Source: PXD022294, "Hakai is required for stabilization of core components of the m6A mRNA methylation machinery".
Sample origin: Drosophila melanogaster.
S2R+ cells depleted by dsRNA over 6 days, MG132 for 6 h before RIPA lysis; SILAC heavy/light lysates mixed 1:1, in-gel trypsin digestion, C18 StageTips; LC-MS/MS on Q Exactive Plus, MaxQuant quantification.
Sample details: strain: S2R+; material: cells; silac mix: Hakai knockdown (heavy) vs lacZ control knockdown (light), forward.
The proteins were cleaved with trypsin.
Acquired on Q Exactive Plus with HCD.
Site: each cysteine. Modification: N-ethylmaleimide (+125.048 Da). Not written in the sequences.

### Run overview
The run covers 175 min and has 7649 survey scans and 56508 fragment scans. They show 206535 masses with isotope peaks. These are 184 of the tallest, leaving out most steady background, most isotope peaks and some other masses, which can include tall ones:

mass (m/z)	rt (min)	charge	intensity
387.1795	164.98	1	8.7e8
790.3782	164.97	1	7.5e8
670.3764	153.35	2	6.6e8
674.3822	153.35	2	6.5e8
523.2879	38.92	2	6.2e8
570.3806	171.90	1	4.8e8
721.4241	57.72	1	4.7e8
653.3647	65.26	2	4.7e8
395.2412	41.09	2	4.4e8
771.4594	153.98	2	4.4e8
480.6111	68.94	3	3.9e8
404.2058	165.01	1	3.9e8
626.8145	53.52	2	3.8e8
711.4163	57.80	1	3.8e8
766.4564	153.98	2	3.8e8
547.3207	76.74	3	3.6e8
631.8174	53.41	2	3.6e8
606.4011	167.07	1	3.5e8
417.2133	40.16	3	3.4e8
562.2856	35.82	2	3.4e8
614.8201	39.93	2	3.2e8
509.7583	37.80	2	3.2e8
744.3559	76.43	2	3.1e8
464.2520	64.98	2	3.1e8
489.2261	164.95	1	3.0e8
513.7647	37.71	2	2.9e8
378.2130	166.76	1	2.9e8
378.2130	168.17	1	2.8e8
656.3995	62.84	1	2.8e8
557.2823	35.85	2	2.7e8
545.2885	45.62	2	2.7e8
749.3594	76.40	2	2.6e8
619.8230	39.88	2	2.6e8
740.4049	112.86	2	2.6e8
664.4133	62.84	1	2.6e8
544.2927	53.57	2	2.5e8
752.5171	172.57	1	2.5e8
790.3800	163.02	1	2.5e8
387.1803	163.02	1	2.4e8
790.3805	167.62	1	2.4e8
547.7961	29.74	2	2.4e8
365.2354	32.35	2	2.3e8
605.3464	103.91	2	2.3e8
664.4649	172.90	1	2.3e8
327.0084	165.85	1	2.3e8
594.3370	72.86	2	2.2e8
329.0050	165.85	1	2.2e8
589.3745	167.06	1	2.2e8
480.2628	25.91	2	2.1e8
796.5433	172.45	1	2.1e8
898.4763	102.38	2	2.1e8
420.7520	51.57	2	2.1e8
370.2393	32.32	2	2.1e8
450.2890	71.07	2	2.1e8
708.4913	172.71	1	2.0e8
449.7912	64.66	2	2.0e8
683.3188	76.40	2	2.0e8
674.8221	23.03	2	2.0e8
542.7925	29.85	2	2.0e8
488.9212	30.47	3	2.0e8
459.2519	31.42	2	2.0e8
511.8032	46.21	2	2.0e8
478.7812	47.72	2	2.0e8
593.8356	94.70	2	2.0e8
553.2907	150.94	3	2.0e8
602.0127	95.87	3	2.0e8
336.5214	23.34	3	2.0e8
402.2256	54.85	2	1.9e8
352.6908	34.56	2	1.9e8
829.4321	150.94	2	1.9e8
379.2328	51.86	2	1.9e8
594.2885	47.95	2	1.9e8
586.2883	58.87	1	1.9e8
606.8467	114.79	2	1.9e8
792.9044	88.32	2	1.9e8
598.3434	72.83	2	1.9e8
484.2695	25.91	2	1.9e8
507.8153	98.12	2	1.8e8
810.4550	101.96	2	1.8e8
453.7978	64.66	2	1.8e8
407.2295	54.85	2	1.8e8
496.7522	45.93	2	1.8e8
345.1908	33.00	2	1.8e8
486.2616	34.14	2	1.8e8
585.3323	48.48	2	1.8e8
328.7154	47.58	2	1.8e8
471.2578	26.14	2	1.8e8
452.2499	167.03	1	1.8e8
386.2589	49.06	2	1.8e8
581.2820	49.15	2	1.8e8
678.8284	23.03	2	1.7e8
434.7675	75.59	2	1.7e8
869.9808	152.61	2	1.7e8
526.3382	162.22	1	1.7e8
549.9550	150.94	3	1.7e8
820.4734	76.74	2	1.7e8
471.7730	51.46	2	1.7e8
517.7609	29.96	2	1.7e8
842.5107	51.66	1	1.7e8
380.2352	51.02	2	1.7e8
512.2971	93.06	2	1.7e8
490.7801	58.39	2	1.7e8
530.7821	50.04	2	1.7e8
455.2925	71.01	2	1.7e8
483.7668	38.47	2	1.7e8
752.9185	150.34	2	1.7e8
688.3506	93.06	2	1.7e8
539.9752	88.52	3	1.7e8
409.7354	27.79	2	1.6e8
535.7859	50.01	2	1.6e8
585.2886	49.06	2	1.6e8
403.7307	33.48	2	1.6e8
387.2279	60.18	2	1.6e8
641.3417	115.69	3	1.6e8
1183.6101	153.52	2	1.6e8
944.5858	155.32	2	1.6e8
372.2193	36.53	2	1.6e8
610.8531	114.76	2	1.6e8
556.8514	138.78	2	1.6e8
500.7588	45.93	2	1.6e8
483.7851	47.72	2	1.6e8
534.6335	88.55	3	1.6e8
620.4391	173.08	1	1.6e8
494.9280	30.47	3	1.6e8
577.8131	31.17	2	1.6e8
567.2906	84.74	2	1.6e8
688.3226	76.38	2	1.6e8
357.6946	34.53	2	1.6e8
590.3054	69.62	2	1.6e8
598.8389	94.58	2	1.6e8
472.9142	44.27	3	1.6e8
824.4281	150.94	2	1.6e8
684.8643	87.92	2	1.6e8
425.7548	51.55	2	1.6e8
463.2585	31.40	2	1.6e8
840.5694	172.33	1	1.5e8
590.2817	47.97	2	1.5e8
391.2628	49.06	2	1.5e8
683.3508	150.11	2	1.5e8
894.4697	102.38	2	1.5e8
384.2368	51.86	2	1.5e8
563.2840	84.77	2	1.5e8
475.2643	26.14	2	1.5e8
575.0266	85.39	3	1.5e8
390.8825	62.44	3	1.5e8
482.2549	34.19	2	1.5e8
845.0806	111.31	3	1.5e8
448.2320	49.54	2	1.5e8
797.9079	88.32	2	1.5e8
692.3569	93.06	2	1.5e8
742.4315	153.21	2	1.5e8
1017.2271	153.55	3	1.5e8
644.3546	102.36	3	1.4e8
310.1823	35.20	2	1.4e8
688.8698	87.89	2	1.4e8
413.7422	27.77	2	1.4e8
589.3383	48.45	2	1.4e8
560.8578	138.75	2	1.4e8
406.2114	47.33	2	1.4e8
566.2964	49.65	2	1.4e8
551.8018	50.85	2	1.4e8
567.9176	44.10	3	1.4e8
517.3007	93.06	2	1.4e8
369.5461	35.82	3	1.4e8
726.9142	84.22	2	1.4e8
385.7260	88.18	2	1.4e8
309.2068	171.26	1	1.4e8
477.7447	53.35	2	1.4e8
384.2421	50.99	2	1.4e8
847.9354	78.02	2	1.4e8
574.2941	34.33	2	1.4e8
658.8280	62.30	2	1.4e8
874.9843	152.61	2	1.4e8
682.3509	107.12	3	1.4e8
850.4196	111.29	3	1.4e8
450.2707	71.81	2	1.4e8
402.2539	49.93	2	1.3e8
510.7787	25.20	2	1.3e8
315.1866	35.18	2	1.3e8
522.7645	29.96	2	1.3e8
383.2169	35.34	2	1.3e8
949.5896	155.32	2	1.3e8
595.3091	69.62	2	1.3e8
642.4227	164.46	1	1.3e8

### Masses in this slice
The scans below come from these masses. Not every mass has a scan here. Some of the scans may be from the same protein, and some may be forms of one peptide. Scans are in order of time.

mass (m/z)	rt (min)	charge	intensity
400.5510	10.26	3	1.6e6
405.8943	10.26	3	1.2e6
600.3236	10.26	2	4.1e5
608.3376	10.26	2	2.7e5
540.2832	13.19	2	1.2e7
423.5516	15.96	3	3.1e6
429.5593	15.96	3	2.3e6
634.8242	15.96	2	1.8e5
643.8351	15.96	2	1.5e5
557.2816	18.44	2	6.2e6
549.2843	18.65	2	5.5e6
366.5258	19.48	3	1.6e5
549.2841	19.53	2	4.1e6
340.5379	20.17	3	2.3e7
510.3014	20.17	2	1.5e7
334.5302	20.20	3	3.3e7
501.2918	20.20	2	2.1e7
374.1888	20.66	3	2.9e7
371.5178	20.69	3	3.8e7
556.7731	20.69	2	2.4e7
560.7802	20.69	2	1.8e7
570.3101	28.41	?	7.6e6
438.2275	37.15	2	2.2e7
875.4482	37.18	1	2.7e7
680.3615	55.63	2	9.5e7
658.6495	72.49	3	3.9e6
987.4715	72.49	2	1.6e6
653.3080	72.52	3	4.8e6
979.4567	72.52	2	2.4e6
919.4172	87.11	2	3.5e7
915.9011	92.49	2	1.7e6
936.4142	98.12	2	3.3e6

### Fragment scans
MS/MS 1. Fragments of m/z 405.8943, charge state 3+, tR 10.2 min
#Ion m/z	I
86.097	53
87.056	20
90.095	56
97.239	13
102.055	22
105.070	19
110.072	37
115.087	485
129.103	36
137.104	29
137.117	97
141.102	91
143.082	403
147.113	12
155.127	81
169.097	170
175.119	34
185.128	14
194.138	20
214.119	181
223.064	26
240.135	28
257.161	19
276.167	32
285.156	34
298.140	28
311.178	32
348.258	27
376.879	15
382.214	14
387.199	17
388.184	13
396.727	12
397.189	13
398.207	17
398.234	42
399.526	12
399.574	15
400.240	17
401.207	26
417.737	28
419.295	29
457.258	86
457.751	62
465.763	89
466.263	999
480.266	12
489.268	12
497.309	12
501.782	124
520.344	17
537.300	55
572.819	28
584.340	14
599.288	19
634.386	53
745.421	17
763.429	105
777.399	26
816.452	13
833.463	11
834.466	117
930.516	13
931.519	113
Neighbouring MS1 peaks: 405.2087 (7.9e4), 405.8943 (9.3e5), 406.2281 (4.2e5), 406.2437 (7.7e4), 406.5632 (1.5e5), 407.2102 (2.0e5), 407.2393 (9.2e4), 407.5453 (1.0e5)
Possible sequences: {"AAAAPAENTAGK(+8.01)K(+8.01)": 0.99}
Fragment annotation: 466.263 -> y9++; 115.087 -> a2; 143.082 -> b2; 214.119 -> b3; 169.097 -> internal AP; 501.782 -> y10++; 834.466 -> y8; 931.519 -> y9; 763.429 -> y7; 137.117 -> y1-H2O; 141.102 -> internal AP-CO; 457.258 -> y9-H2O++; 155.127 -> y1; 457.751 -> y9-NH3++; 537.300 -> y11++; 634.386 -> y6; 285.156 -> b4; 419.295 -> y4; 572.819 -> y12++; 298.140 -> internal PAE; 417.737 -> y8++; 240.135 -> internal AAP; 348.258 -> y3; 102.055 -> immonium E; 194.138 -> internal GK(+8.01); 87.056 -> immonium N; 257.161 -> a4; 745.421 -> y7-H2O; 520.344 -> y5; 382.214 -> y12+++; 816.452 -> y8-H2O

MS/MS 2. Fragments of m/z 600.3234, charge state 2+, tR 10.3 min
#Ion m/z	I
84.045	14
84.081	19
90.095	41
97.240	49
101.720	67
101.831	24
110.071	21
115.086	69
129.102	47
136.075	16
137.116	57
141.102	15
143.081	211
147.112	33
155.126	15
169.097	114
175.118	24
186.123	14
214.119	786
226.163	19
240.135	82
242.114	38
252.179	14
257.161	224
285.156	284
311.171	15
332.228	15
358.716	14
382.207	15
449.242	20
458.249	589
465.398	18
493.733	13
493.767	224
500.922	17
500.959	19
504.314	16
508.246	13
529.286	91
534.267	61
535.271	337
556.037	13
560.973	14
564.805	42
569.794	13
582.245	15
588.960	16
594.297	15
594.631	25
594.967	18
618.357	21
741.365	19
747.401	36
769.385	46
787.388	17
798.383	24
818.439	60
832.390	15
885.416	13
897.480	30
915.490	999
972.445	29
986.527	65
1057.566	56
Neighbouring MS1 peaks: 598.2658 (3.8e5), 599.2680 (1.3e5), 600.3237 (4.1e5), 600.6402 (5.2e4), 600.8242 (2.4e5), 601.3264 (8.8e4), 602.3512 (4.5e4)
Compared with scan 1, this peptide measures about 16.03 Da lighter. The peaks in common include that scan's b2, b3 and b4. Shifted by that mass: that scan's y3 to 332.228, y5 to 504.314, y6 to 618.357, y7 to 747.401, y8 to 818.439.
Possible sequences: {"AAAAPAENTAGKK": 0.99}
Fragment annotation: 915.490 -> y9; 214.119 -> b3; 458.249 -> y9++; 285.156 -> b4; 493.767 -> y10++; 257.161 -> a4; 143.081 -> b2; 169.097 -> internal AP; 529.286 -> y11++; 240.135 -> internal AAP; 115.086 -> a2; 986.527 -> y10; 818.439 -> y8; 1057.566 -> y11; 129.102 -> y1-H2O; 564.805 -> y12++; 747.401 -> y7; 147.112 -> y1; 897.480 -> y9-H2O; 618.357 -> y6; 449.242 -> y9-H2O++; 84.081 -> immonium K-NH3; 504.314 -> y5; 332.228 -> y3; 311.171 -> internal AAAP; 382.207 -> b5; 141.102 -> internal AP-CO; 84.045 -> immonium E-H2O; 186.123 -> a3

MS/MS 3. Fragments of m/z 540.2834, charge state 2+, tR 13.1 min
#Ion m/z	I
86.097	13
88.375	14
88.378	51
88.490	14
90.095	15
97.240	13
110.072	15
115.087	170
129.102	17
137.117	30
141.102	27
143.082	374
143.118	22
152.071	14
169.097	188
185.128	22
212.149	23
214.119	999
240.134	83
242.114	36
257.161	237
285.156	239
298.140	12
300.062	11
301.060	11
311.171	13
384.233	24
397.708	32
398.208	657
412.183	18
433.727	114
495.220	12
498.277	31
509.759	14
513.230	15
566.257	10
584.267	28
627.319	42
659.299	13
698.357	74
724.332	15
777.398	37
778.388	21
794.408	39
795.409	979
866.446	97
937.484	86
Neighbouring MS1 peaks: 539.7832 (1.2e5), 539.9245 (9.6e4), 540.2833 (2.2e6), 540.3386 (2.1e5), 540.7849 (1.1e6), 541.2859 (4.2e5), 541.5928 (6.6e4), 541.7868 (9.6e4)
Compared with scan 1, this peptide measures about 136.11 Da lighter. Shared peaks include that scan's b2, b3 and b4. Moved by the same mass: scan 1's y3 to 212.149 (y2 here), y5 to 384.233 (y4 here), y6 to 498.277 (y5 here), y7 to 627.319 (y6 here), y8 to 698.357 (y7 here).
Possible sequences: {"AAAAPAENTAGK(+8.01)": 0.99}
Fragment annotation: 214.119 -> b3; 795.409 -> y8; 398.208 -> y8++; 143.082 -> b2; 285.156 -> b4; 257.161 -> a4; 169.097 -> internal AP; 115.087 -> a2; 433.727 -> y9++; 866.446 -> y9; 937.484 -> y10; 240.134 -> internal AAP; 698.357 -> y7; 627.319 -> y6; 777.398 -> y8-H2O; 498.277 -> y5; 137.117 -> y1-H2O; 584.267 -> internal PAENTA; 141.102 -> internal AP-CO; 384.233 -> y4; 212.149 -> y2; 778.388 -> y8-NH3; 412.183 -> internal PAEN; 513.230 -> internal PAENT; 311.171 -> internal AAAP; 298.140 -> internal PAE

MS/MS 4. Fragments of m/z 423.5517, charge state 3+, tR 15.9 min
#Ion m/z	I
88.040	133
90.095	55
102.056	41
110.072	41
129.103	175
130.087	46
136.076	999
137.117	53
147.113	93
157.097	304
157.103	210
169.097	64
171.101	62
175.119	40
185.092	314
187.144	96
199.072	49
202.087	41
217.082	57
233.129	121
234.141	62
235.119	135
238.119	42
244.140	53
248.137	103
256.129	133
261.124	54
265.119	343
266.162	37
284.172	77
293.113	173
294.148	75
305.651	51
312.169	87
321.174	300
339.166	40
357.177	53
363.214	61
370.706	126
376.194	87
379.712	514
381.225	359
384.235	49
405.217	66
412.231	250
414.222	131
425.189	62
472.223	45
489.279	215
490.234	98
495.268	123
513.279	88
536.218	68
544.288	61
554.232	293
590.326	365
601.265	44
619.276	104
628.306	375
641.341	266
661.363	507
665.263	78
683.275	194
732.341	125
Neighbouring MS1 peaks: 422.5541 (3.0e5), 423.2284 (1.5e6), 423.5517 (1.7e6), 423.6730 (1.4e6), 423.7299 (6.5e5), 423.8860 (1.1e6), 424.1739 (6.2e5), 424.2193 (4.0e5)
Possible sequences: {"RSPATDPYPHK": 0.99}
Fragment annotation: 136.076 -> immonium Y; 628.306 -> b6; 381.225 -> y3; 321.174 -> y5++; 641.341 -> y5; 412.231 -> b4; 129.103 -> y1-H2O; 256.129 -> internal SPA; 88.040 -> immonium D; 495.268 -> b5-H2O; 248.137 -> b5-H2O++; 147.113 -> y1; 513.279 -> b5; 284.172 -> y2; 171.101 -> b3++; 363.214 -> y3-H2O; 544.288 -> y4; 244.140 -> b2; 357.177 -> internal SPAT; 305.651 -> b6-H2O++; 384.235 -> a4; 130.087 -> y1-NH3; 238.119 -> internal SPA-H2O; 110.072 -> immonium H; 266.162 -> y2-H2O

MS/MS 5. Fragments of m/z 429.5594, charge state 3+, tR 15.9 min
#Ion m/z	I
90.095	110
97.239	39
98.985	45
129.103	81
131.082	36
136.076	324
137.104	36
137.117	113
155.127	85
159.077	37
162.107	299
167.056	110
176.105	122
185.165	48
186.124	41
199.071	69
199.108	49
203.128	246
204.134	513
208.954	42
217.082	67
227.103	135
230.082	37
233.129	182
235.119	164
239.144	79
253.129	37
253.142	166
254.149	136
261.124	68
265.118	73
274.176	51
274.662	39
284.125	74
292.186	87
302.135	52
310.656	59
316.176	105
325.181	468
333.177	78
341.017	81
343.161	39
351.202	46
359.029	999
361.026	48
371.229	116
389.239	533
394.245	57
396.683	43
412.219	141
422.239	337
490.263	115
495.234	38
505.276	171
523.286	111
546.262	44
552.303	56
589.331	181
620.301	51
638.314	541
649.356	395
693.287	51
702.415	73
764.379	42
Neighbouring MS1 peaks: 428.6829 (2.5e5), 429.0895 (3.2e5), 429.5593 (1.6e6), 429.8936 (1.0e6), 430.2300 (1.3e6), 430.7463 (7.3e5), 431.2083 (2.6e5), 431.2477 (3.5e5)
Possible sequences: {"R(+10.01)SPATDPYPHK(+8.01)": 0.99}
Fragment annotation: 638.314 -> b6; 389.239 -> y3; 325.181 -> y5++; 649.356 -> y5; 422.239 -> b4; 136.076 -> immonium Y; 233.129 -> internal PY-CO; 505.276 -> b5-H2O; 253.142 -> b5-H2O++; 235.119 -> internal PH; 254.149 -> b2; 176.105 -> b3++; 371.229 -> y3-H2O; 137.117 -> y1-H2O; 523.286 -> b5; 292.186 -> y2; 155.127 -> y1; 199.071 -> internal TD-H2O; 261.124 -> internal PY; 217.082 -> internal TD; 310.656 -> b6-H2O++; 394.245 -> a4; 552.303 -> y4; 274.176 -> y2-H2O; 620.301 -> b6-H2O; 351.202 -> b3; 764.379 -> y6; 495.234 -> internal PYPH

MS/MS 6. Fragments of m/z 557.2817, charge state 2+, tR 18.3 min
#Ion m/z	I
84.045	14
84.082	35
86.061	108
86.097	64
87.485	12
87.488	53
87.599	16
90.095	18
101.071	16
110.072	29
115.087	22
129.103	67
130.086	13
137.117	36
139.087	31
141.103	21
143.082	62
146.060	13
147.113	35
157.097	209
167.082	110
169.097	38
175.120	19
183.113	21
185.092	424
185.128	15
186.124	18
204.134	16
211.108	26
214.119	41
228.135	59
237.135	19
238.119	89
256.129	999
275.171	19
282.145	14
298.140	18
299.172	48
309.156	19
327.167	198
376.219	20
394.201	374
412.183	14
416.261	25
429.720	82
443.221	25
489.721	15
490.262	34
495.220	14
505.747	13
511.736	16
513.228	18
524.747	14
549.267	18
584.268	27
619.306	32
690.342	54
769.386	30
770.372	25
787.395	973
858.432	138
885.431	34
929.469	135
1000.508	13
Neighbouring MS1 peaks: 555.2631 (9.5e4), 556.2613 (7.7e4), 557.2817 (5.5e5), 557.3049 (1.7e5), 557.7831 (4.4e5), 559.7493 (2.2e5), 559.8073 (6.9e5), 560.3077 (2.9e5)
Possible sequences: {"(+42.01)-AAAAPAENTAGK": 0.80}
Fragment annotation: 256.129 -> b3; 787.395 -> y8; 185.092 -> b2; 394.201 -> y8++; 157.097 -> a2; 327.167 -> b4; 858.432 -> y9; 929.469 -> y10; 167.082 -> b2-H2O; 86.061 -> a1; 238.119 -> b3-H2O; 429.720 -> y9++; 129.103 -> y1-H2O; 143.082 -> internal AA; 228.135 -> a3; 690.342 -> y7; 299.172 -> a4; 214.119 -> internal AAA; 169.097 -> internal AP; 84.082 -> immonium K-NH3; 147.113 -> y1; 490.262 -> y5; 619.306 -> y6; 769.386 -> y8-H2O; 584.268 -> internal PAENTA; 770.372 -> y8-NH3; 115.087 -> internal AA-CO; 141.103 -> internal AP-CO; 376.219 -> y4; 309.156 -> b4-H2O; 275.171 -> y3; 298.140 -> internal PAE; 513.228 -> internal PAENT; 186.124 -> y2-H2O; 204.134 -> y2; 412.183 -> internal PAEN; 84.045 -> immonium E-H2O; 130.086 -> y1-NH3; 1000.508 -> y11

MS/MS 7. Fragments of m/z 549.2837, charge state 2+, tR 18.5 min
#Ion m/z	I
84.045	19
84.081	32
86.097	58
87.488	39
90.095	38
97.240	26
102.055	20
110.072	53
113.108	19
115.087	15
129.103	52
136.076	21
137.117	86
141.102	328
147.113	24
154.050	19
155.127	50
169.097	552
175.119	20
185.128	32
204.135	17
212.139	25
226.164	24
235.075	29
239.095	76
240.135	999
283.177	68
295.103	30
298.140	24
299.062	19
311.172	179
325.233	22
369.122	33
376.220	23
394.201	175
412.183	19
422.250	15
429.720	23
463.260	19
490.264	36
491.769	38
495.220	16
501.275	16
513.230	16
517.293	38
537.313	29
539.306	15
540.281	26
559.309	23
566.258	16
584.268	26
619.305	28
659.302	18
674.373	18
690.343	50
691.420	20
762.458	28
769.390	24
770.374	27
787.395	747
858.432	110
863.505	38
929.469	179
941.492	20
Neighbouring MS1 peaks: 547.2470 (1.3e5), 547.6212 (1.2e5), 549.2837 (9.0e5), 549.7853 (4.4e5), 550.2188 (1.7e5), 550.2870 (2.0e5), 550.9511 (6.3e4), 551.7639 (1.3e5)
Possible sequences: {"(+26.02)-AAAAPAENTAGK": 0.85}
Fragment annotation: 240.135 -> b3; 787.395 -> y8; 169.097 -> b2; 141.102 -> a2; 311.172 -> b4; 929.469 -> y10; 394.201 -> y8++; 858.432 -> y9; 283.177 -> a4; 129.103 -> y1-H2O; 690.343 -> y7; 490.264 -> y5; 84.081 -> immonium K-NH3; 619.305 -> y6; 770.374 -> y8-NH3; 584.268 -> internal PAENTA; 540.281 -> p-H2O++; 212.139 -> a3; 769.390 -> y8-H2O; 147.113 -> y1; 298.140 -> internal PAE; 376.220 -> y4; 429.720 -> y9++; 102.055 -> immonium E; 412.183 -> internal PAEN; 84.045 -> immonium E-H2O; 204.135 -> y2; 513.230 -> internal PAENT

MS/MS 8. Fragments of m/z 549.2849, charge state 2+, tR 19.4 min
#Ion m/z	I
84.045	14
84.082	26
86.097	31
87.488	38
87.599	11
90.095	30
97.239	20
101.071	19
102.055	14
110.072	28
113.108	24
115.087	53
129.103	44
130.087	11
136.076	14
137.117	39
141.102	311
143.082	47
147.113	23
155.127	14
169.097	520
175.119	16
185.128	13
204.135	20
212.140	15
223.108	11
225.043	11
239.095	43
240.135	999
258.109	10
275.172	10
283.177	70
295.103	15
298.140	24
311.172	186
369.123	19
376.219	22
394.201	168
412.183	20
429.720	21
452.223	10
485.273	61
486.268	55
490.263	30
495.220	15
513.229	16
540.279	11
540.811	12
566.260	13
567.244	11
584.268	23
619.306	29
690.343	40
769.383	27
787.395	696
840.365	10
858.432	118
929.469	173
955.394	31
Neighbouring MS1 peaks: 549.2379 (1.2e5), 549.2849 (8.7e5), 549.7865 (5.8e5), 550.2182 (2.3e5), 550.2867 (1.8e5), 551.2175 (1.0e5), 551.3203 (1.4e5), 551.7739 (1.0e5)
Same precursor as scan 7. Recurring here: scan 7's y5, y6, y7, y8, y8++, y9, y9++ and y10.
Possible sequences: {"(+26.02)-AAAAPAENTAGK": 0.85}
Fragment annotation: 240.135 -> b3; 787.395 -> y8; 169.097 -> b2; 141.102 -> a2; 311.172 -> b4; 929.469 -> y10; 394.201 -> y8++; 858.432 -> y9; 283.177 -> a4; 115.087 -> internal AA-CO; 143.082 -> internal AA; 129.103 -> y1-H2O; 690.343 -> y7; 490.263 -> y5; 619.306 -> y6; 769.383 -> y8-H2O; 84.082 -> immonium K-NH3; 298.140 -> internal PAE; 584.268 -> internal PAENTA; 147.113 -> y1; 376.219 -> y4; 429.720 -> y9++; 412.183 -> internal PAEN; 204.135 -> y2; 513.229 -> internal PAENT; 212.140 -> a3; 102.055 -> immonium E; 84.045 -> immonium E-H2O; 540.279 -> p-H2O++; 130.087 -> y1-NH3; 275.172 -> y3

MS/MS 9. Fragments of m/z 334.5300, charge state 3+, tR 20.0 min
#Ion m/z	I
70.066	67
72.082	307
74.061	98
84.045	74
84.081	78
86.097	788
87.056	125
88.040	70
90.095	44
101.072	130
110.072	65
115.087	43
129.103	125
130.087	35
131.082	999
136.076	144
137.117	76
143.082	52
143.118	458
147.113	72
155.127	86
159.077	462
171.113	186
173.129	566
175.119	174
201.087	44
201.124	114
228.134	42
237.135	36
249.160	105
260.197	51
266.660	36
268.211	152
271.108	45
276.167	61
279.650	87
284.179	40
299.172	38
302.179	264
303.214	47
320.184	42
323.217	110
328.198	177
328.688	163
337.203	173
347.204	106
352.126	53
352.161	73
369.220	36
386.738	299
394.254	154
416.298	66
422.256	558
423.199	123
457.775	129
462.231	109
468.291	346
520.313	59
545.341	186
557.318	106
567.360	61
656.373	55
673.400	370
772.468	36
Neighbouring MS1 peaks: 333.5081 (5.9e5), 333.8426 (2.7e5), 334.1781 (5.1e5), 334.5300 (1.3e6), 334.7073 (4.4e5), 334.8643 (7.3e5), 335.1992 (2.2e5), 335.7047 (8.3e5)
Possible sequences: {"SAAVQELKR": 0.99}
Fragment annotation: 131.082 -> a2; 86.097 -> immonium L/I; 422.256 -> y7++; 159.077 -> b2; 143.118 -> internal AV-CO; 673.400 -> y5; 72.082 -> immonium V; 386.738 -> y6++; 545.341 -> y4; 171.113 -> internal AV; 328.198 -> y5-H2O++; 175.119 -> y1; 337.203 -> y5++; 328.688 -> y5-NH3++; 101.072 -> immonium Q; 457.775 -> y8++; 84.081 -> immonium K-NH3; 84.045 -> immonium E-H2O; 416.298 -> y3; 656.373 -> y5-NH3; 143.082 -> internal AA; 303.214 -> y2; 115.087 -> internal AA-CO; 228.134 -> internal VQ; 299.172 -> internal AVQ; 772.468 -> y6

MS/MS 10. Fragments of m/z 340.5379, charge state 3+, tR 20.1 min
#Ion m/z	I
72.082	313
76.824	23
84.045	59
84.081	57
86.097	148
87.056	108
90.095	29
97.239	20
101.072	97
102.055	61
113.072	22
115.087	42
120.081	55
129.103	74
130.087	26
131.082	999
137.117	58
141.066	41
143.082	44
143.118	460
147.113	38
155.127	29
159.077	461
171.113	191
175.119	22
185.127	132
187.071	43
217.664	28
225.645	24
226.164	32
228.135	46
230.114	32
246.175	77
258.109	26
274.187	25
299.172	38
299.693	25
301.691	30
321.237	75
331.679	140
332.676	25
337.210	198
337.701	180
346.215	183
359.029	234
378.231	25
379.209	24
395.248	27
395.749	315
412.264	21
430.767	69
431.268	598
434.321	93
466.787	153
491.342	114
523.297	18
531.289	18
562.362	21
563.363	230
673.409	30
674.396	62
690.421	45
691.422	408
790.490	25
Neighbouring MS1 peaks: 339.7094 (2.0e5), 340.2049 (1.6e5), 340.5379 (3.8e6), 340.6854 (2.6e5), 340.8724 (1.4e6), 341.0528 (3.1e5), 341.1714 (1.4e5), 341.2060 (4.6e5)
Relative to scan 9, the neutral mass is about 18.02 Da heavier. Shared peaks include that scan's b2. Shifted by that mass, divided by the ion's charge: that scan's y2 to 321.237, y3 to 434.321, y4 to 563.363, y5 to 691.422, y5++ to 346.215.
Possible sequences: {"SAAVQELK(+8.01)R(+10.01)": 0.99}
Fragment annotation: 131.082 -> a2; 431.268 -> y7++; 159.077 -> b2; 143.118 -> internal AV-CO; 691.422 -> y5; 395.749 -> y6++; 72.082 -> immonium V; 563.363 -> y4; 337.210 -> y5-H2O++; 171.113 -> internal AV; 346.215 -> y5++; 337.701 -> y5-NH3++; 466.787 -> y8++; 86.097 -> immonium L/I; 185.127 -> y1; 101.072 -> immonium Q; 434.321 -> y3; 321.237 -> y2; 674.396 -> y5-NH3; 102.055 -> immonium E; 84.045 -> immonium E-H2O; 228.135 -> internal VQ; 143.082 -> internal AA; 115.087 -> internal AA-CO; 141.066 -> b2-H2O; 299.172 -> internal AVQ; 230.114 -> b3; 673.409 -> y5-H2O; 217.664 -> y3++; 258.109 -> internal QE; 790.490 -> y6

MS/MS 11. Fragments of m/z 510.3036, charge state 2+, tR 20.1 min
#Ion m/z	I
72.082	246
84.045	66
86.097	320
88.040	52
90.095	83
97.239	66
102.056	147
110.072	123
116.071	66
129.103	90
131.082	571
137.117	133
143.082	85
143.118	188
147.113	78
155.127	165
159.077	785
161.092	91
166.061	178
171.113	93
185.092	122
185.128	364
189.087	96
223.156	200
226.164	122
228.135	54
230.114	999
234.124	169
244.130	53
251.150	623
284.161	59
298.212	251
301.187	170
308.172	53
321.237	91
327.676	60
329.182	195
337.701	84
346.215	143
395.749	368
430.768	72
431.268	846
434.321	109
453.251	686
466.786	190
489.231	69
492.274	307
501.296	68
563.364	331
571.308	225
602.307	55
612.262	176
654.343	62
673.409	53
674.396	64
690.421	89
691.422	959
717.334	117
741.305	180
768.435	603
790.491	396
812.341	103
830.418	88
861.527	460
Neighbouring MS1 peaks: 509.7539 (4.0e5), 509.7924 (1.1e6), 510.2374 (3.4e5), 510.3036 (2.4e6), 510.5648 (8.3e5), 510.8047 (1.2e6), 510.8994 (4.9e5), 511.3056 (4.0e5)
Same neutral mass as scan 10, at another charge and at about the same time. Recurring here: scan 10's y3, y4, y5, y5++, y6, y6++, y7++ and y8++.
Possible sequences: {"SAAVQELK(+8.01)R(+10.01)": 0.99}
Fragment annotation: 230.114 -> b3; 691.422 -> y5; 431.268 -> y7++; 159.077 -> b2; 131.082 -> a2; 861.527 -> y7; 790.491 -> y6; 395.749 -> y6++; 185.128 -> y1; 563.364 -> y4; 86.097 -> immonium L/I; 72.082 -> immonium V; 329.182 -> b4; 466.786 -> y8++; 143.118 -> internal AV-CO; 301.187 -> a4; 102.056 -> immonium E; 346.215 -> y5++; 434.321 -> y3; 171.113 -> internal AV; 321.237 -> y2; 143.082 -> internal AA; 337.701 -> y5-NH3++; 501.296 -> p-H2O++; 84.045 -> immonium E-H2O; 674.396 -> y5-NH3; 228.135 -> internal VQ; 673.409 -> y5-H2O

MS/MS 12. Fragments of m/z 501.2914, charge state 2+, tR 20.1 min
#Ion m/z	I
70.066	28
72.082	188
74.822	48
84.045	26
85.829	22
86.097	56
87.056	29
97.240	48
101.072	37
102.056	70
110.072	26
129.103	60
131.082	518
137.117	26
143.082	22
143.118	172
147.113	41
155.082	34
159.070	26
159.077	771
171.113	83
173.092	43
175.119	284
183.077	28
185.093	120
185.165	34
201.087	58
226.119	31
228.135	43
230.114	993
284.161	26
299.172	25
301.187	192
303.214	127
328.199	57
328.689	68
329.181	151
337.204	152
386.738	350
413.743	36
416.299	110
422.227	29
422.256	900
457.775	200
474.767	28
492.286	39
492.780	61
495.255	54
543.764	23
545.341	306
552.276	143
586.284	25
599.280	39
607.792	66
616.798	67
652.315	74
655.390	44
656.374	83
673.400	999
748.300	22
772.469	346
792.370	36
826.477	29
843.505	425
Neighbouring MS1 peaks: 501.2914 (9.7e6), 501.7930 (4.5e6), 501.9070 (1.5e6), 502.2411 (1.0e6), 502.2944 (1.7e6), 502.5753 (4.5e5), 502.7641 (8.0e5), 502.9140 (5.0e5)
Same neutral mass as scan 9, in a different charge state and at about the same time. Recurring here: scan 9's y3, y4, y5, y5++, y6, y6++, y7++ and y8++.
Possible sequences: {"SAAVQELKR": 0.99}
Fragment annotation: 673.400 -> y5; 230.114 -> b3; 422.256 -> y7++; 159.077 -> b2; 131.082 -> a2; 843.505 -> y7; 386.738 -> y6++; 772.469 -> y6; 545.341 -> y4; 175.119 -> y1; 457.775 -> y8++; 301.187 -> a4; 72.082 -> immonium V; 143.118 -> internal AV-CO; 337.204 -> y5++; 329.181 -> b4; 303.214 -> y2; 416.299 -> y3; 171.113 -> internal AV; 656.374 -> y5-NH3; 102.056 -> immonium E; 328.689 -> y5-NH3++; 492.780 -> p-NH3++; 328.199 -> y5-H2O++; 86.097 -> immonium L/I; 655.390 -> y5-H2O; 228.135 -> internal VQ; 492.286 -> p-H2O++; 101.072 -> immonium Q; 413.743 -> y7-NH3++; 826.477 -> y7-NH3; 84.045 -> immonium E-H2O; 586.284 -> b6; 299.172 -> internal AVQ; 143.082 -> internal AA

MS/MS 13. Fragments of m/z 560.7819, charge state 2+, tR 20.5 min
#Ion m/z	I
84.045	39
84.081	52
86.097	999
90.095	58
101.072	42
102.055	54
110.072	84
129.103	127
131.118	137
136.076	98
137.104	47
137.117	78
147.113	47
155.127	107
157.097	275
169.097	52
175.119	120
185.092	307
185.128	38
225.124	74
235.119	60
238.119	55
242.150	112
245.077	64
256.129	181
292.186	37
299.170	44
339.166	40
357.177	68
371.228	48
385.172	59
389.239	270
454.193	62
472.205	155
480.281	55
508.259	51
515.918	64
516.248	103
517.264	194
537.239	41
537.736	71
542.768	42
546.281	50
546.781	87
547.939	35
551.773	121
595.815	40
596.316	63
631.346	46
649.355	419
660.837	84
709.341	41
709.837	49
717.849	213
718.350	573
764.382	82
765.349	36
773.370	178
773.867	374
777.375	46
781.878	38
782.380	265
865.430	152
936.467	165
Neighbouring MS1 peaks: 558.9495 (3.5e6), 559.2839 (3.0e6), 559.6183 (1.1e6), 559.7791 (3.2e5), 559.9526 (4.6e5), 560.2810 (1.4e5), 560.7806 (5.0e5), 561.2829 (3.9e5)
Compared with scan 5, the neutral mass is about 166.11 Da lighter. Shared peaks include scan 5's y1, y2, y3, y5 and y6. Shifted by that mass: scan 5's b3 to 185.092 (b2 here), b4 to 256.129 (b3 here), b5 to 357.177 (b4 here), b6 to 472.205 (b5 here).
Possible sequences: {"SPATDPYPHK(+8.01)": 0.99}
Fragment annotation: 649.355 -> y5; 185.092 -> b2; 157.097 -> a2; 389.239 -> y3; 517.264 -> y9++; 256.129 -> b3; 936.467 -> y8; 472.205 -> b5; 865.430 -> y7; 551.773 -> p-H2O++; 155.127 -> y1; 136.076 -> immonium Y; 110.072 -> immonium H; 764.382 -> y6; 137.117 -> y1-H2O; 357.177 -> b4; 454.193 -> b5-H2O; 385.172 -> internal PATD; 238.119 -> b3-H2O; 508.259 -> y9-H2O++; 371.228 -> y3-H2O; 339.166 -> b4-H2O; 292.186 -> y2

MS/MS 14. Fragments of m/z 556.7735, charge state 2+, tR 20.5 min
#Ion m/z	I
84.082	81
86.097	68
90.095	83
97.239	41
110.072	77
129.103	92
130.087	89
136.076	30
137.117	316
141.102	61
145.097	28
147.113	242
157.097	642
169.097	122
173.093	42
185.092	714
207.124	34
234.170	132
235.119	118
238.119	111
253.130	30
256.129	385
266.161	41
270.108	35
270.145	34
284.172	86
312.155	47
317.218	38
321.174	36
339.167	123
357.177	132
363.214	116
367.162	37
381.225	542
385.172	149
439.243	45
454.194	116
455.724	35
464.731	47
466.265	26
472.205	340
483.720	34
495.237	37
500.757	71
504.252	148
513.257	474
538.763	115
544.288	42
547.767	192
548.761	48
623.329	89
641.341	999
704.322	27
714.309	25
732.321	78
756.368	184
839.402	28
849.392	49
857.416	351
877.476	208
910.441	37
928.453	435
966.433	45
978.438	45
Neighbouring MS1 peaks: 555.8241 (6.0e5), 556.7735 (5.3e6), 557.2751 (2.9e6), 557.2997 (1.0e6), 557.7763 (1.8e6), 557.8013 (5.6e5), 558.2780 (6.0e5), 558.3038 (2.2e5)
Relative to scan 13, the neutral mass is about 8.02 Da lighter. The peaks in common include scan 13's b2, b3, b4 and b5. Shifted by that mass: scan 13's y1 to 147.113, y2 to 284.172, y3 to 381.225, y5 to 641.341, y6 to 756.368.
Possible sequences: {"SPATDPYPHK": 0.99}
Fragment annotation: 641.341 -> y5; 185.092 -> b2; 157.097 -> a2; 381.225 -> y3; 513.257 -> y9++; 928.453 -> y8; 256.129 -> b3; 857.416 -> y7; 472.205 -> b5; 147.113 -> y1; 547.767 -> p-H2O++; 756.368 -> y6; 385.172 -> internal PATD; 504.252 -> y9-H2O++; 357.177 -> b4; 339.167 -> b4-H2O; 169.097 -> internal PA; 235.119 -> internal PH; 454.194 -> b5-H2O; 363.214 -> y3-H2O; 238.119 -> b3-H2O; 129.103 -> y1-H2O; 130.087 -> y1-NH3; 284.172 -> y2; 84.082 -> immonium K-NH3; 732.321 -> b7; 110.072 -> immonium H; 141.102 -> internal PA-CO; 464.731 -> y8++; 966.433 -> b9; 173.093 -> internal AT; 544.288 -> y4; 266.161 -> y2-H2O; 495.237 -> internal PYPH; 910.441 -> y8-H2O; 321.174 -> y5++; 455.724 -> y8-H2O++; 207.124 -> internal PH-CO; 483.720 -> b9++; 270.145 -> internal PAT; 136.076 -> immonium Y; 839.402 -> y7-H2O; 145.097 -> internal AT-CO; 704.322 -> a7; 714.309 -> b7-H2O

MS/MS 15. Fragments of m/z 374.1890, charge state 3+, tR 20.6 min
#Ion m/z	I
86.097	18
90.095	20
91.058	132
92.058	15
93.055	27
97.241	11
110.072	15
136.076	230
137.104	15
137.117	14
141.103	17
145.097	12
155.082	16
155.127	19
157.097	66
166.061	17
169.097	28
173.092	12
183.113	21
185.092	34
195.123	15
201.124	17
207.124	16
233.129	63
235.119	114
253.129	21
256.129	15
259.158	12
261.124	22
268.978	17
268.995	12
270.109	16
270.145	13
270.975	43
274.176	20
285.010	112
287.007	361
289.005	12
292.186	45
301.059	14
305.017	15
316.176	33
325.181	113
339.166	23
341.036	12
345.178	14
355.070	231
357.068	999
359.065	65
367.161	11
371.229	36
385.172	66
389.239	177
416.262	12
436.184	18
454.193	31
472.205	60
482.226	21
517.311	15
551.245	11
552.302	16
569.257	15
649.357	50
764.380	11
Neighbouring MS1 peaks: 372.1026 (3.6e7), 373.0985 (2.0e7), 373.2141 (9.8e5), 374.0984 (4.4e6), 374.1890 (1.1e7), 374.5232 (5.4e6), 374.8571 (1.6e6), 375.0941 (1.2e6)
Same neutral mass as scan 13, in a different charge state and at about the same time. Recurring here: that scan's b2, b3, b5, y1, y2, y3, y5 and y6.
Possible sequences: {"SPATDPYPHK(+8.01)": 0.99}
Fragment annotation: 136.076 -> immonium Y; 389.239 -> y3; 325.181 -> y5++; 157.097 -> a2; 385.172 -> internal PATD; 472.205 -> b5; 649.357 -> y5; 292.186 -> y2; 371.229 -> y3-H2O; 185.092 -> b2; 454.193 -> b5-H2O; 339.166 -> b4-H2O; 482.226 -> internal PATDP; 274.176 -> y2-H2O; 155.127 -> y1; 552.302 -> y4; 195.123 -> y3++; 569.257 -> b6; 110.072 -> immonium H; 256.129 -> b3; 345.178 -> y9+++; 137.117 -> y1-H2O; 270.145 -> internal PAT; 551.245 -> b6-H2O; 764.380 -> y6

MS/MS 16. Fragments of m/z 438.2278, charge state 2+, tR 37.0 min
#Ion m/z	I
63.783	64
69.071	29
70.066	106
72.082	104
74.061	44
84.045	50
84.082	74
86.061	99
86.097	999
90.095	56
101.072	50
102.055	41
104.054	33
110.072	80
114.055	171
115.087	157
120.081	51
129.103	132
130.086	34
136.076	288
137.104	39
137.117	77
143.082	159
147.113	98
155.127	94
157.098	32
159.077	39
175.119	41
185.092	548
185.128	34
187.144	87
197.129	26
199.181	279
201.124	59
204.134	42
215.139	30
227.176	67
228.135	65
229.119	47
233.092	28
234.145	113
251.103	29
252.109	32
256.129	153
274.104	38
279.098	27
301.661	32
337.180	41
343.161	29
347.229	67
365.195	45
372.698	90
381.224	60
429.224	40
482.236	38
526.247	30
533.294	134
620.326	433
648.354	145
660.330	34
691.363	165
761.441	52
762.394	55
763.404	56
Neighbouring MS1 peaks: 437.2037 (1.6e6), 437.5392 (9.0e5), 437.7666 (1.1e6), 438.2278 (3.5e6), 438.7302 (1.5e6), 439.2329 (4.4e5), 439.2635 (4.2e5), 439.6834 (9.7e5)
Possible sequences: {"(+42.01)-AAASGELSK": 0.99}
Fragment annotation: 86.097 -> immonium L/I; 185.092 -> b2; 620.326 -> y6; 114.055 -> b1; 691.363 -> y7; 143.082 -> internal AA; 115.087 -> internal AA-CO; 256.129 -> b3; 533.294 -> y5; 129.103 -> y1-H2O; 234.145 -> y2; 86.061 -> a1; 147.113 -> y1; 372.698 -> y8-H2O++; 84.082 -> immonium K-NH3; 347.229 -> y3; 228.135 -> a3; 201.124 -> internal LS; 762.394 -> y8; 84.045 -> immonium E-H2O; 102.055 -> immonium E; 337.180 -> y7-H2O++; 429.224 -> p-H2O++; 159.077 -> internal AS; 274.104 -> internal SGE; 130.086 -> y1-NH3; 157.098 -> a2; 301.661 -> y6-H2O++; 343.161 -> b4

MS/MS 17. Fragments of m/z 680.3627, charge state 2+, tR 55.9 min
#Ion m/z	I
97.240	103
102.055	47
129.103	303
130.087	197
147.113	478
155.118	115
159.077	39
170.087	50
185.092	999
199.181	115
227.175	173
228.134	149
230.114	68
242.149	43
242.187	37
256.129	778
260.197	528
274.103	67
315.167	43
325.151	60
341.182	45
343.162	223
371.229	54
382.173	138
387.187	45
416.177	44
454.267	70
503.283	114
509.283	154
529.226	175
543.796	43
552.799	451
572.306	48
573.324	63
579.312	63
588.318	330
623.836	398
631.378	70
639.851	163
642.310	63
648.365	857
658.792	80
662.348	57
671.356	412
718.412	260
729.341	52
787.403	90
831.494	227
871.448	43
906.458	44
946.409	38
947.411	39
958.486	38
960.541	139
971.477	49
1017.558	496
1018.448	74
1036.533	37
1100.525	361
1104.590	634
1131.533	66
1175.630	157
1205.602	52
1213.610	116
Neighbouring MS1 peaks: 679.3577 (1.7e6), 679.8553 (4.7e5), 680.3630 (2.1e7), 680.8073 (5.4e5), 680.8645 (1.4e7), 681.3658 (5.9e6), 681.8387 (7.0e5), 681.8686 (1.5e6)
Relative to scan 16, this peptide measures about 484.27 Da heavier. The peaks in common include that scan's b2, b3, b4 and y1. Moved by the same mass: that scan's y2 to 718.412 (y6 here), y3 to 831.494 (y7 here), y5 to 1017.558 (y9 here), y6 to 1104.590 (y10 here), y7 to 1175.630 (y11 here).
Possible sequences: {"(+42.01)-AAASGELSKNELK": 0.99}
Fragment annotation: 185.092 -> b2; 256.129 -> b3; 1104.590 -> y10; 260.197 -> y2; 1017.558 -> y9; 147.113 -> y1; 552.799 -> y10++; 671.356 -> p-H2O++; 623.836 -> y12++; 1100.525 -> b11; 588.318 -> y11++; 129.103 -> y1-H2O; 718.412 -> y6; 831.494 -> y7; 343.162 -> b4; 130.087 -> y1-NH3; 529.226 -> b6; 1175.630 -> y11; 509.283 -> y9++; 228.134 -> a3; 960.541 -> y8; 382.173 -> b5-H2O; 1213.610 -> b12; 503.283 -> y4; 631.378 -> y5; 230.114 -> internal AAS; 274.103 -> internal SGE; 579.312 -> y11-H2O++; 642.310 -> b7; 325.151 -> b4-H2O; 371.229 -> y3-H2O; 729.341 -> b8; 971.477 -> b10; 102.055 -> immonium E; 387.187 -> internal SGEL; 543.796 -> y10-H2O++; 315.167 -> a4; 159.077 -> internal AS; 242.187 -> y2-H2O

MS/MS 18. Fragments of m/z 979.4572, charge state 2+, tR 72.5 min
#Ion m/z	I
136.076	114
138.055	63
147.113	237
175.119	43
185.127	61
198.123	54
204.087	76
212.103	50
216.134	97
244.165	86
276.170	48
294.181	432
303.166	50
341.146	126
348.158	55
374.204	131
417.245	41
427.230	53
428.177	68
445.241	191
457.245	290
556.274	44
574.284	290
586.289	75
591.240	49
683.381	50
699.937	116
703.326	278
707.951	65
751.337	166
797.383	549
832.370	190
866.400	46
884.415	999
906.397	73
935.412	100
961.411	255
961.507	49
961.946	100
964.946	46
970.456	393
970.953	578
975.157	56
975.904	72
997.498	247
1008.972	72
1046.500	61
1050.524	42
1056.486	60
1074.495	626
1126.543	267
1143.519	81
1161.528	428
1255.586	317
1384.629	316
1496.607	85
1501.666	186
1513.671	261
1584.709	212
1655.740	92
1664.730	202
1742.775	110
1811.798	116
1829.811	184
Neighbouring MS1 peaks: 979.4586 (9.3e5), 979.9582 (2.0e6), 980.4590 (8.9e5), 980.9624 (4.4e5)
Possible sequences: {"KSSAAEEEEISPNEYFK": 0.99}
Fragment annotation: 884.415 -> y7; 1074.495 -> b10; 970.953 -> p-H2O++ 13C; 797.383 -> y6; 294.181 -> y2; 1161.528 -> b11; 970.456 -> p-H2O++; 1255.586 -> y10; 1384.629 -> y11; 457.245 -> y3; 574.284 -> b6; 703.326 -> b7; 1126.543 -> y9; 1513.671 -> y12; 961.411 -> b9; 997.498 -> y8; 147.113 -> y1; 1584.709 -> y13; 1664.730 -> b15; 445.241 -> b5; 832.370 -> b8; 1501.666 -> b14; 1829.811 -> y16; 751.337 -> b14++; 374.204 -> b4; 341.146 -> internal PNE; 1811.798 -> b16; 136.076 -> immonium Y; 1742.775 -> y15; 216.134 -> b2; 1655.740 -> y14; 1143.519 -> b11-H2O; 586.289 -> y4; 906.397 -> b16++; 428.177 -> internal SPNE; 1046.500 -> a10; 1056.486 -> b10-H2O; 198.123 -> b2-H2O; 427.230 -> b5-H2O; 303.166 -> b3; 212.103 -> internal PN; 276.170 -> y2-H2O; 866.400 -> y7-H2O; 556.274 -> b6-H2O; 417.245 -> a5

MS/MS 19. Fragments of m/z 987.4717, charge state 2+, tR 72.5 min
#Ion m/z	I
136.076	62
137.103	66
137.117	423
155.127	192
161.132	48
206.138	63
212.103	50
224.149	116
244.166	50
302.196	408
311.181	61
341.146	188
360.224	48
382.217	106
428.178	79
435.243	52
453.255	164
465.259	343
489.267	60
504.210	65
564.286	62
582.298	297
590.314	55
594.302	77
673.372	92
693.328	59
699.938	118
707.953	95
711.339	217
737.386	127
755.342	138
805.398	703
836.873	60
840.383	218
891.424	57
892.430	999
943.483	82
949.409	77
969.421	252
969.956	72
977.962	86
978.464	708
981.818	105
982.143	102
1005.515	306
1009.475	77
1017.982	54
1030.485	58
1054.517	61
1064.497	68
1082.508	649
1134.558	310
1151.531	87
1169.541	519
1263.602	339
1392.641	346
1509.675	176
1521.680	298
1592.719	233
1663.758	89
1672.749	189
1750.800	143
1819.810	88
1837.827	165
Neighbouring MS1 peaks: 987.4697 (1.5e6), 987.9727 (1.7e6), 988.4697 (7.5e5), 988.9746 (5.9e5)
Possible sequences: {"K(+8.01)SSAAEEEEISPNEYFK(+8.01)": 0.99}
Fragment annotation: 892.430 -> y7; 978.464 -> p-H2O++; 805.398 -> y6; 1082.508 -> b10; 1169.541 -> b11; 137.117 -> y1-H2O; 302.196 -> y2; 1392.641 -> y11; 465.259 -> y3; 1263.602 -> y10; 1134.558 -> y9; 1005.515 -> y8; 1521.680 -> y12; 582.298 -> b6; 969.421 -> b9; 1592.719 -> y13; 840.383 -> b8; 711.339 -> b7; 155.127 -> y1; 1672.749 -> b15; 341.146 -> internal PNE; 1509.675 -> b14; 1837.827 -> y16; 453.255 -> b5; 1750.800 -> y15; 755.342 -> b14++; 224.149 -> b2; 382.217 -> b4; 1663.758 -> y14; 1819.810 -> b16; 1151.531 -> b11-H2O; 428.178 -> internal SPNE; 594.302 -> y4; 1064.497 -> b10-H2O; 504.210 -> internal PNEY; 206.138 -> b2-H2O; 564.286 -> b6-H2O; 136.076 -> immonium Y; 1054.517 -> a10; 311.181 -> b3; 836.873 -> b15++; 693.328 -> b7-H2O; 435.243 -> b5-H2O; 212.103 -> internal PN

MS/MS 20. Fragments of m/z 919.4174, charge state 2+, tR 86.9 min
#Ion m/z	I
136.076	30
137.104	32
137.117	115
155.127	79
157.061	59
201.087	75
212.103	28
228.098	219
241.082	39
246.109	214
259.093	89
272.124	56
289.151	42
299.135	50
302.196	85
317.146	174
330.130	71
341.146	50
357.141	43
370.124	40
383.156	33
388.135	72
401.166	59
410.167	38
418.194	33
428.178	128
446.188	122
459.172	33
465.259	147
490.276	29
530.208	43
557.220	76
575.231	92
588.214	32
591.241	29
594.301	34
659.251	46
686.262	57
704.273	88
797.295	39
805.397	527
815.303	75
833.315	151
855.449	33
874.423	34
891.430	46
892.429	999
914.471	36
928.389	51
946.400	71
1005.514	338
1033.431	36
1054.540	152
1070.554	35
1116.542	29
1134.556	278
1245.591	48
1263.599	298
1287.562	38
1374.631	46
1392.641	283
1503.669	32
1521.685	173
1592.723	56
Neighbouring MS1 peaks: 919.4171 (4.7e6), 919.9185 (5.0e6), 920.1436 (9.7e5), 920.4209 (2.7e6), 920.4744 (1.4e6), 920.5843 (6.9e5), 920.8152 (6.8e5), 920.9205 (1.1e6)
Relative to scan 19, this peptide measures about 136.11 Da lighter. Shared peaks include scan 19's y6, y7, y8, y9, y10, y11, y12 and y13. Moved by the same mass: scan 19's b4 to 246.109 (b3 here), b5 to 317.146 (b4 here), b6 to 446.188 (b5 here), b7 to 575.231 (b6 here), b8 to 704.273 (b7 here).
Possible sequences: {"SSAAEEEEISPNEYFK(+8.01)": 0.99}
Fragment annotation: 892.429 -> y7; 805.397 -> y6; 1005.514 -> y8; 1263.599 -> y10; 1392.641 -> y11; 1134.556 -> y9; 228.098 -> b3-H2O; 246.109 -> b3; 317.146 -> b4; 1521.685 -> y12; 833.315 -> b8; 465.259 -> y3; 428.178 -> b5-H2O; 446.188 -> b5; 137.117 -> y1-H2O; 575.231 -> b6; 259.093 -> internal EE; 704.273 -> b7; 302.196 -> y2; 155.127 -> y1; 557.220 -> b6-H2O; 201.087 -> internal AE; 815.303 -> b8-H2O; 388.135 -> internal EEE; 330.130 -> internal AEE; 946.400 -> b9; 401.166 -> internal AAEE; 157.061 -> b2-H2O; 686.262 -> b7-H2O; 272.124 -> internal AAE; 1592.723 -> y13; 928.389 -> b9-H2O; 299.135 -> b4-H2O; 341.146 -> internal PNE; 1245.591 -> y10-H2O; 1374.631 -> y11-H2O; 289.151 -> a4; 370.124 -> internal EEE-H2O; 241.082 -> internal EE-H2O; 1033.431 -> b10; 874.423 -> y7-H2O; 594.301 -> y4; 418.194 -> a5; 459.172 -> internal AEEE; 1503.669 -> y12-H2O; 136.076 -> immonium Y; 1116.542 -> y9-H2O; 212.103 -> internal PN

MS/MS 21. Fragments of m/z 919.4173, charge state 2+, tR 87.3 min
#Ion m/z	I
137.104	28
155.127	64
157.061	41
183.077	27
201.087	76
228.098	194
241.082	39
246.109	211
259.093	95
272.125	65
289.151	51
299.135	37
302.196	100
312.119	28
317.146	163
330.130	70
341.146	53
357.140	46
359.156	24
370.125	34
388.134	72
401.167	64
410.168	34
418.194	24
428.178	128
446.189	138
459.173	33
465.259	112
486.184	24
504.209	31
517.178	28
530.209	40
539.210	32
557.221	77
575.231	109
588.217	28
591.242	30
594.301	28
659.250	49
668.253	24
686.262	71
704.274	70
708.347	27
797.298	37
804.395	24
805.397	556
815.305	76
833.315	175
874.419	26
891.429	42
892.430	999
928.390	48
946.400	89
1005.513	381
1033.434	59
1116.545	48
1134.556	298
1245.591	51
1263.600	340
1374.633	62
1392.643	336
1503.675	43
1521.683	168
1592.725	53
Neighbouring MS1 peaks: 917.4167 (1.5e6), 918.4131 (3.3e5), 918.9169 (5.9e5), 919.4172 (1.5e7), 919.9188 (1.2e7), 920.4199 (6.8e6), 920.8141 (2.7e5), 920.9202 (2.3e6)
Same precursor as scan 20 and at about the same time. Shared peaks include that scan's y6, y7, y8, y9, y10, y11, y12 and y13.
Possible sequences: {"SSAAEEEEISPNEYFK(+8.01)": 0.99}
Fragment annotation: 892.430 -> y7; 805.397 -> y6; 1005.513 -> y8; 1263.600 -> y10; 1392.643 -> y11; 1134.556 -> y9; 246.109 -> b3; 228.098 -> b3-H2O; 833.315 -> b8; 1521.683 -> y12; 317.146 -> b4; 446.189 -> b5; 428.178 -> b5-H2O; 465.259 -> y3; 575.231 -> b6; 302.196 -> y2; 259.093 -> internal EE; 946.400 -> b9; 557.221 -> b6-H2O; 815.305 -> b8-H2O; 201.087 -> internal AE; 388.134 -> internal EEE; 686.262 -> b7-H2O; 704.274 -> b7; 330.130 -> internal AEE; 272.125 -> internal AAE; 401.167 -> internal AAEE; 155.127 -> y1; 1374.633 -> y11-H2O; 1033.434 -> b10; 341.146 -> internal PNE; 1592.725 -> y13; 1245.591 -> y10-H2O; 289.151 -> a4; 928.390 -> b9-H2O; 1116.545 -> y9-H2O; 1503.675 -> y12-H2O; 157.061 -> b2-H2O; 241.082 -> internal EE-H2O; 299.135 -> b4-H2O; 370.125 -> internal EEE-H2O; 459.173 -> internal AEEE; 504.209 -> internal PNEY; 517.178 -> internal EEEE; 594.301 -> y4; 312.119 -> internal AEE-H2O; 708.347 -> y5; 183.077 -> internal AE-H2O; 874.419 -> y7-H2O; 418.194 -> a5; 359.156 -> internal SAAE

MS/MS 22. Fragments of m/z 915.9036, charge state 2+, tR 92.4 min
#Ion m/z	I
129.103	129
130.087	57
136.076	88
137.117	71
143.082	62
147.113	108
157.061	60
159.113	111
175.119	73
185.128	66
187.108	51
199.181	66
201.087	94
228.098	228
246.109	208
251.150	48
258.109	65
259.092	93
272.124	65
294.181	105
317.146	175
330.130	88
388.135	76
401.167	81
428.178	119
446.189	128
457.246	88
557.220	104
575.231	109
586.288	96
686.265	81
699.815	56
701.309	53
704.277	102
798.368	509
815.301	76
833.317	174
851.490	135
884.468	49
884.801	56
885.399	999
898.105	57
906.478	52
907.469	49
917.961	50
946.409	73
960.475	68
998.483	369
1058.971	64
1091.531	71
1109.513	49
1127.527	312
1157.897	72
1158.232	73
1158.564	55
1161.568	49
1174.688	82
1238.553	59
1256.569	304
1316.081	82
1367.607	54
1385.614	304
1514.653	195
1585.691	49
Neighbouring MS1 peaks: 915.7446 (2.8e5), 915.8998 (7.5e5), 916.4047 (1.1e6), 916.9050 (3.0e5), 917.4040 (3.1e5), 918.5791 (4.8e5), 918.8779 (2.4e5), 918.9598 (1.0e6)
Relative to scan 21, this peptide measures about 7.03 Da lighter. Shared peaks include that scan's b3, b4, b5, b6, b7, b8 and b9. Shifted by that mass: that scan's y5 to 701.309, y6 to 798.368, y7 to 885.399, y8 to 998.483, y9 to 1127.527.
Possible sequences: {"SSAAEEEEISPN(+0.98)EYFK": 0.98}
Fragment annotation: 885.399 -> y7; 798.368 -> y6; 998.483 -> y8; 1127.527 -> y9; 1256.569 -> y10; 1385.614 -> y11; 228.098 -> b3-H2O; 246.109 -> b3; 1514.653 -> y12; 317.146 -> b4; 833.317 -> b8; 129.103 -> y1-H2O; 446.189 -> b5; 428.178 -> b5-H2O; 575.231 -> b6; 147.113 -> y1; 294.181 -> y2; 557.220 -> b6-H2O; 704.277 -> b7; 586.288 -> y4; 201.087 -> internal AE; 259.092 -> internal EE; 330.130 -> internal AEE; 136.076 -> immonium Y; 457.246 -> y3; 686.265 -> b7-H2O; 401.167 -> internal AAEE; 388.135 -> internal EEE; 815.301 -> b8-H2O; 946.409 -> b9; 272.124 -> internal AAE; 143.082 -> internal AA; 157.061 -> b2-H2O; 1238.553 -> y10-H2O; 130.087 -> y1-NH3; 1367.607 -> y11-H2O; 701.309 -> y5; 1585.691 -> y13; 1109.513 -> y9-H2O

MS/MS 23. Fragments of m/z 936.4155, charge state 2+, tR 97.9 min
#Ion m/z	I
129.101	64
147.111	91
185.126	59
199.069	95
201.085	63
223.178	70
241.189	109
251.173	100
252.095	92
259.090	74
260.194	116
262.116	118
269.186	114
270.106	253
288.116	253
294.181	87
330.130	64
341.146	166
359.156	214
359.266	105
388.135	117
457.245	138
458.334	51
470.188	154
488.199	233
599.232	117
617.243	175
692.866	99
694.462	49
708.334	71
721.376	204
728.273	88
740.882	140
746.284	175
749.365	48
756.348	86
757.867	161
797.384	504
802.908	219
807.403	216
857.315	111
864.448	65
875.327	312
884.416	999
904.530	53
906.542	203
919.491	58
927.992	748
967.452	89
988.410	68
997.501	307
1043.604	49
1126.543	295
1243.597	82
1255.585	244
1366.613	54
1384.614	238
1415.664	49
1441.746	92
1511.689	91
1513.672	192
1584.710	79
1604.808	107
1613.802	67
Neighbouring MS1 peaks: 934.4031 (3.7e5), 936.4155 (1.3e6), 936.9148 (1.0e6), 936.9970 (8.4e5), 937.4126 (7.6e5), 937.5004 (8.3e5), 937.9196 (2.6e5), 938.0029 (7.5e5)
Compared with scan 22, the neutral mass is about 41.02 Da heavier. Recurring here: scan 22's y1, y2 and y3.
Possible sequences: {"(+42.01)-SSAAEEEEISPNEYFK": 0.80}
Fragment annotation: 884.416 -> y7; 797.384 -> y6; 875.327 -> b8; 997.501 -> y8; 1126.543 -> y9; 288.116 -> b3; 270.106 -> b3-H2O; 1255.585 -> y10; 488.199 -> b5; 359.156 -> b4; 1513.672 -> y12; 617.243 -> b6; 746.284 -> b7; 341.146 -> b4-H2O; 470.188 -> b5-H2O; 457.245 -> y3; 599.232 -> b6-H2O; 388.135 -> internal EEE; 857.315 -> b8-H2O; 199.069 -> b2-H2O; 147.111 -> y1; 728.273 -> b7-H2O; 294.181 -> y2; 1584.710 -> y13; 259.090 -> internal EE; 988.410 -> b9; 330.130 -> internal AEE; 129.101 -> y1-H2O; 1366.613 -> y11-H2O

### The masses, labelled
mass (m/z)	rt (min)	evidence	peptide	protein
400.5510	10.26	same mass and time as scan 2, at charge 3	AAAAPAENTAGKK	LysRS
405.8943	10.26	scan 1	AAAAPAENTAGK(+8.01)K(+8.01)	LysRS
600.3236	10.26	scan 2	AAAAPAENTAGKK	LysRS
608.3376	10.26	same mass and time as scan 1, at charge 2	AAAAPAENTAGK(+8.01)K(+8.01)	LysRS
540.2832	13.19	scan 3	AAAAPAENTAGK(+8.01)	LysRS
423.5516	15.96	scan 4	RSPATDPYPHK	LysRS
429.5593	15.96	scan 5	R(+10.01)SPATDPYPHK(+8.01)	LysRS
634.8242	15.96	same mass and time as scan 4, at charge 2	RSPATDPYPHK	LysRS
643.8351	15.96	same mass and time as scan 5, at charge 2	R(+10.01)SPATDPYPHK(+8.01)	LysRS
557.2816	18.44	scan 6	(+42.01)-AAAAPAENTAGK (uncertain)	LysRS, if the peptide is right
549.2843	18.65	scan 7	(+26.02)-AAAAPAENTAGK	LysRS
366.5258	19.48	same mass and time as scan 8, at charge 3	(+26.02)-AAAAPAENTAGK	LysRS
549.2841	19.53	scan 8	(+26.02)-AAAAPAENTAGK	LysRS
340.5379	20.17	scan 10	SAAVQELK(+8.01)R(+10.01)	LysRS
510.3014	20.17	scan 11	SAAVQELK(+8.01)R(+10.01)	LysRS
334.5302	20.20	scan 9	SAAVQELKR	LysRS
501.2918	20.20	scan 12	SAAVQELKR	LysRS
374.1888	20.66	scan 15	SPATDPYPHK(+8.01)	LysRS
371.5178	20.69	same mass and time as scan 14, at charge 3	SPATDPYPHK	LysRS
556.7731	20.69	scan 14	SPATDPYPHK	LysRS
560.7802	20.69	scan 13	SPATDPYPHK(+8.01)	LysRS
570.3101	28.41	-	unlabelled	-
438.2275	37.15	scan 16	(+42.01)-AAASGELSK	LysRS
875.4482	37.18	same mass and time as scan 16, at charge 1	(+42.01)-AAASGELSK	LysRS
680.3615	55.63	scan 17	(+42.01)-AAASGELSKNELK	LysRS
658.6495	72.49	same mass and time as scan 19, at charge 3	K(+8.01)SSAAEEEEISPNEYFK(+8.01)	LysRS
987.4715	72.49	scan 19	K(+8.01)SSAAEEEEISPNEYFK(+8.01)	LysRS
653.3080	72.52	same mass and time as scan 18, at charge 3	KSSAAEEEEISPNEYFK	LysRS
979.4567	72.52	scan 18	KSSAAEEEEISPNEYFK	LysRS
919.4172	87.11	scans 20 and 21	SSAAEEEEISPNEYFK(+8.01)	LysRS
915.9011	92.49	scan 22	SSAAEEEEISPN(+0.98)EYFK	LysRS
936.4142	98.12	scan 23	(+42.01)-SSAAEEEEISPNEYFK (uncertain)	LysRS, if the peptide is right

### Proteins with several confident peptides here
- Scans 1, 2, 3, 4, 5, 7, 8, 9, 10, 11, 12, 13, 14, 15, 16, 17, 18, 19, 20, 21 and 22: 9 peptides of Lysine--tRNA ligase (LysRS, Q8SXM8). These scans cover residues 2-14, 30-59 and 62-80 of its 574 residues. Scans 6 and 23 may belong here too.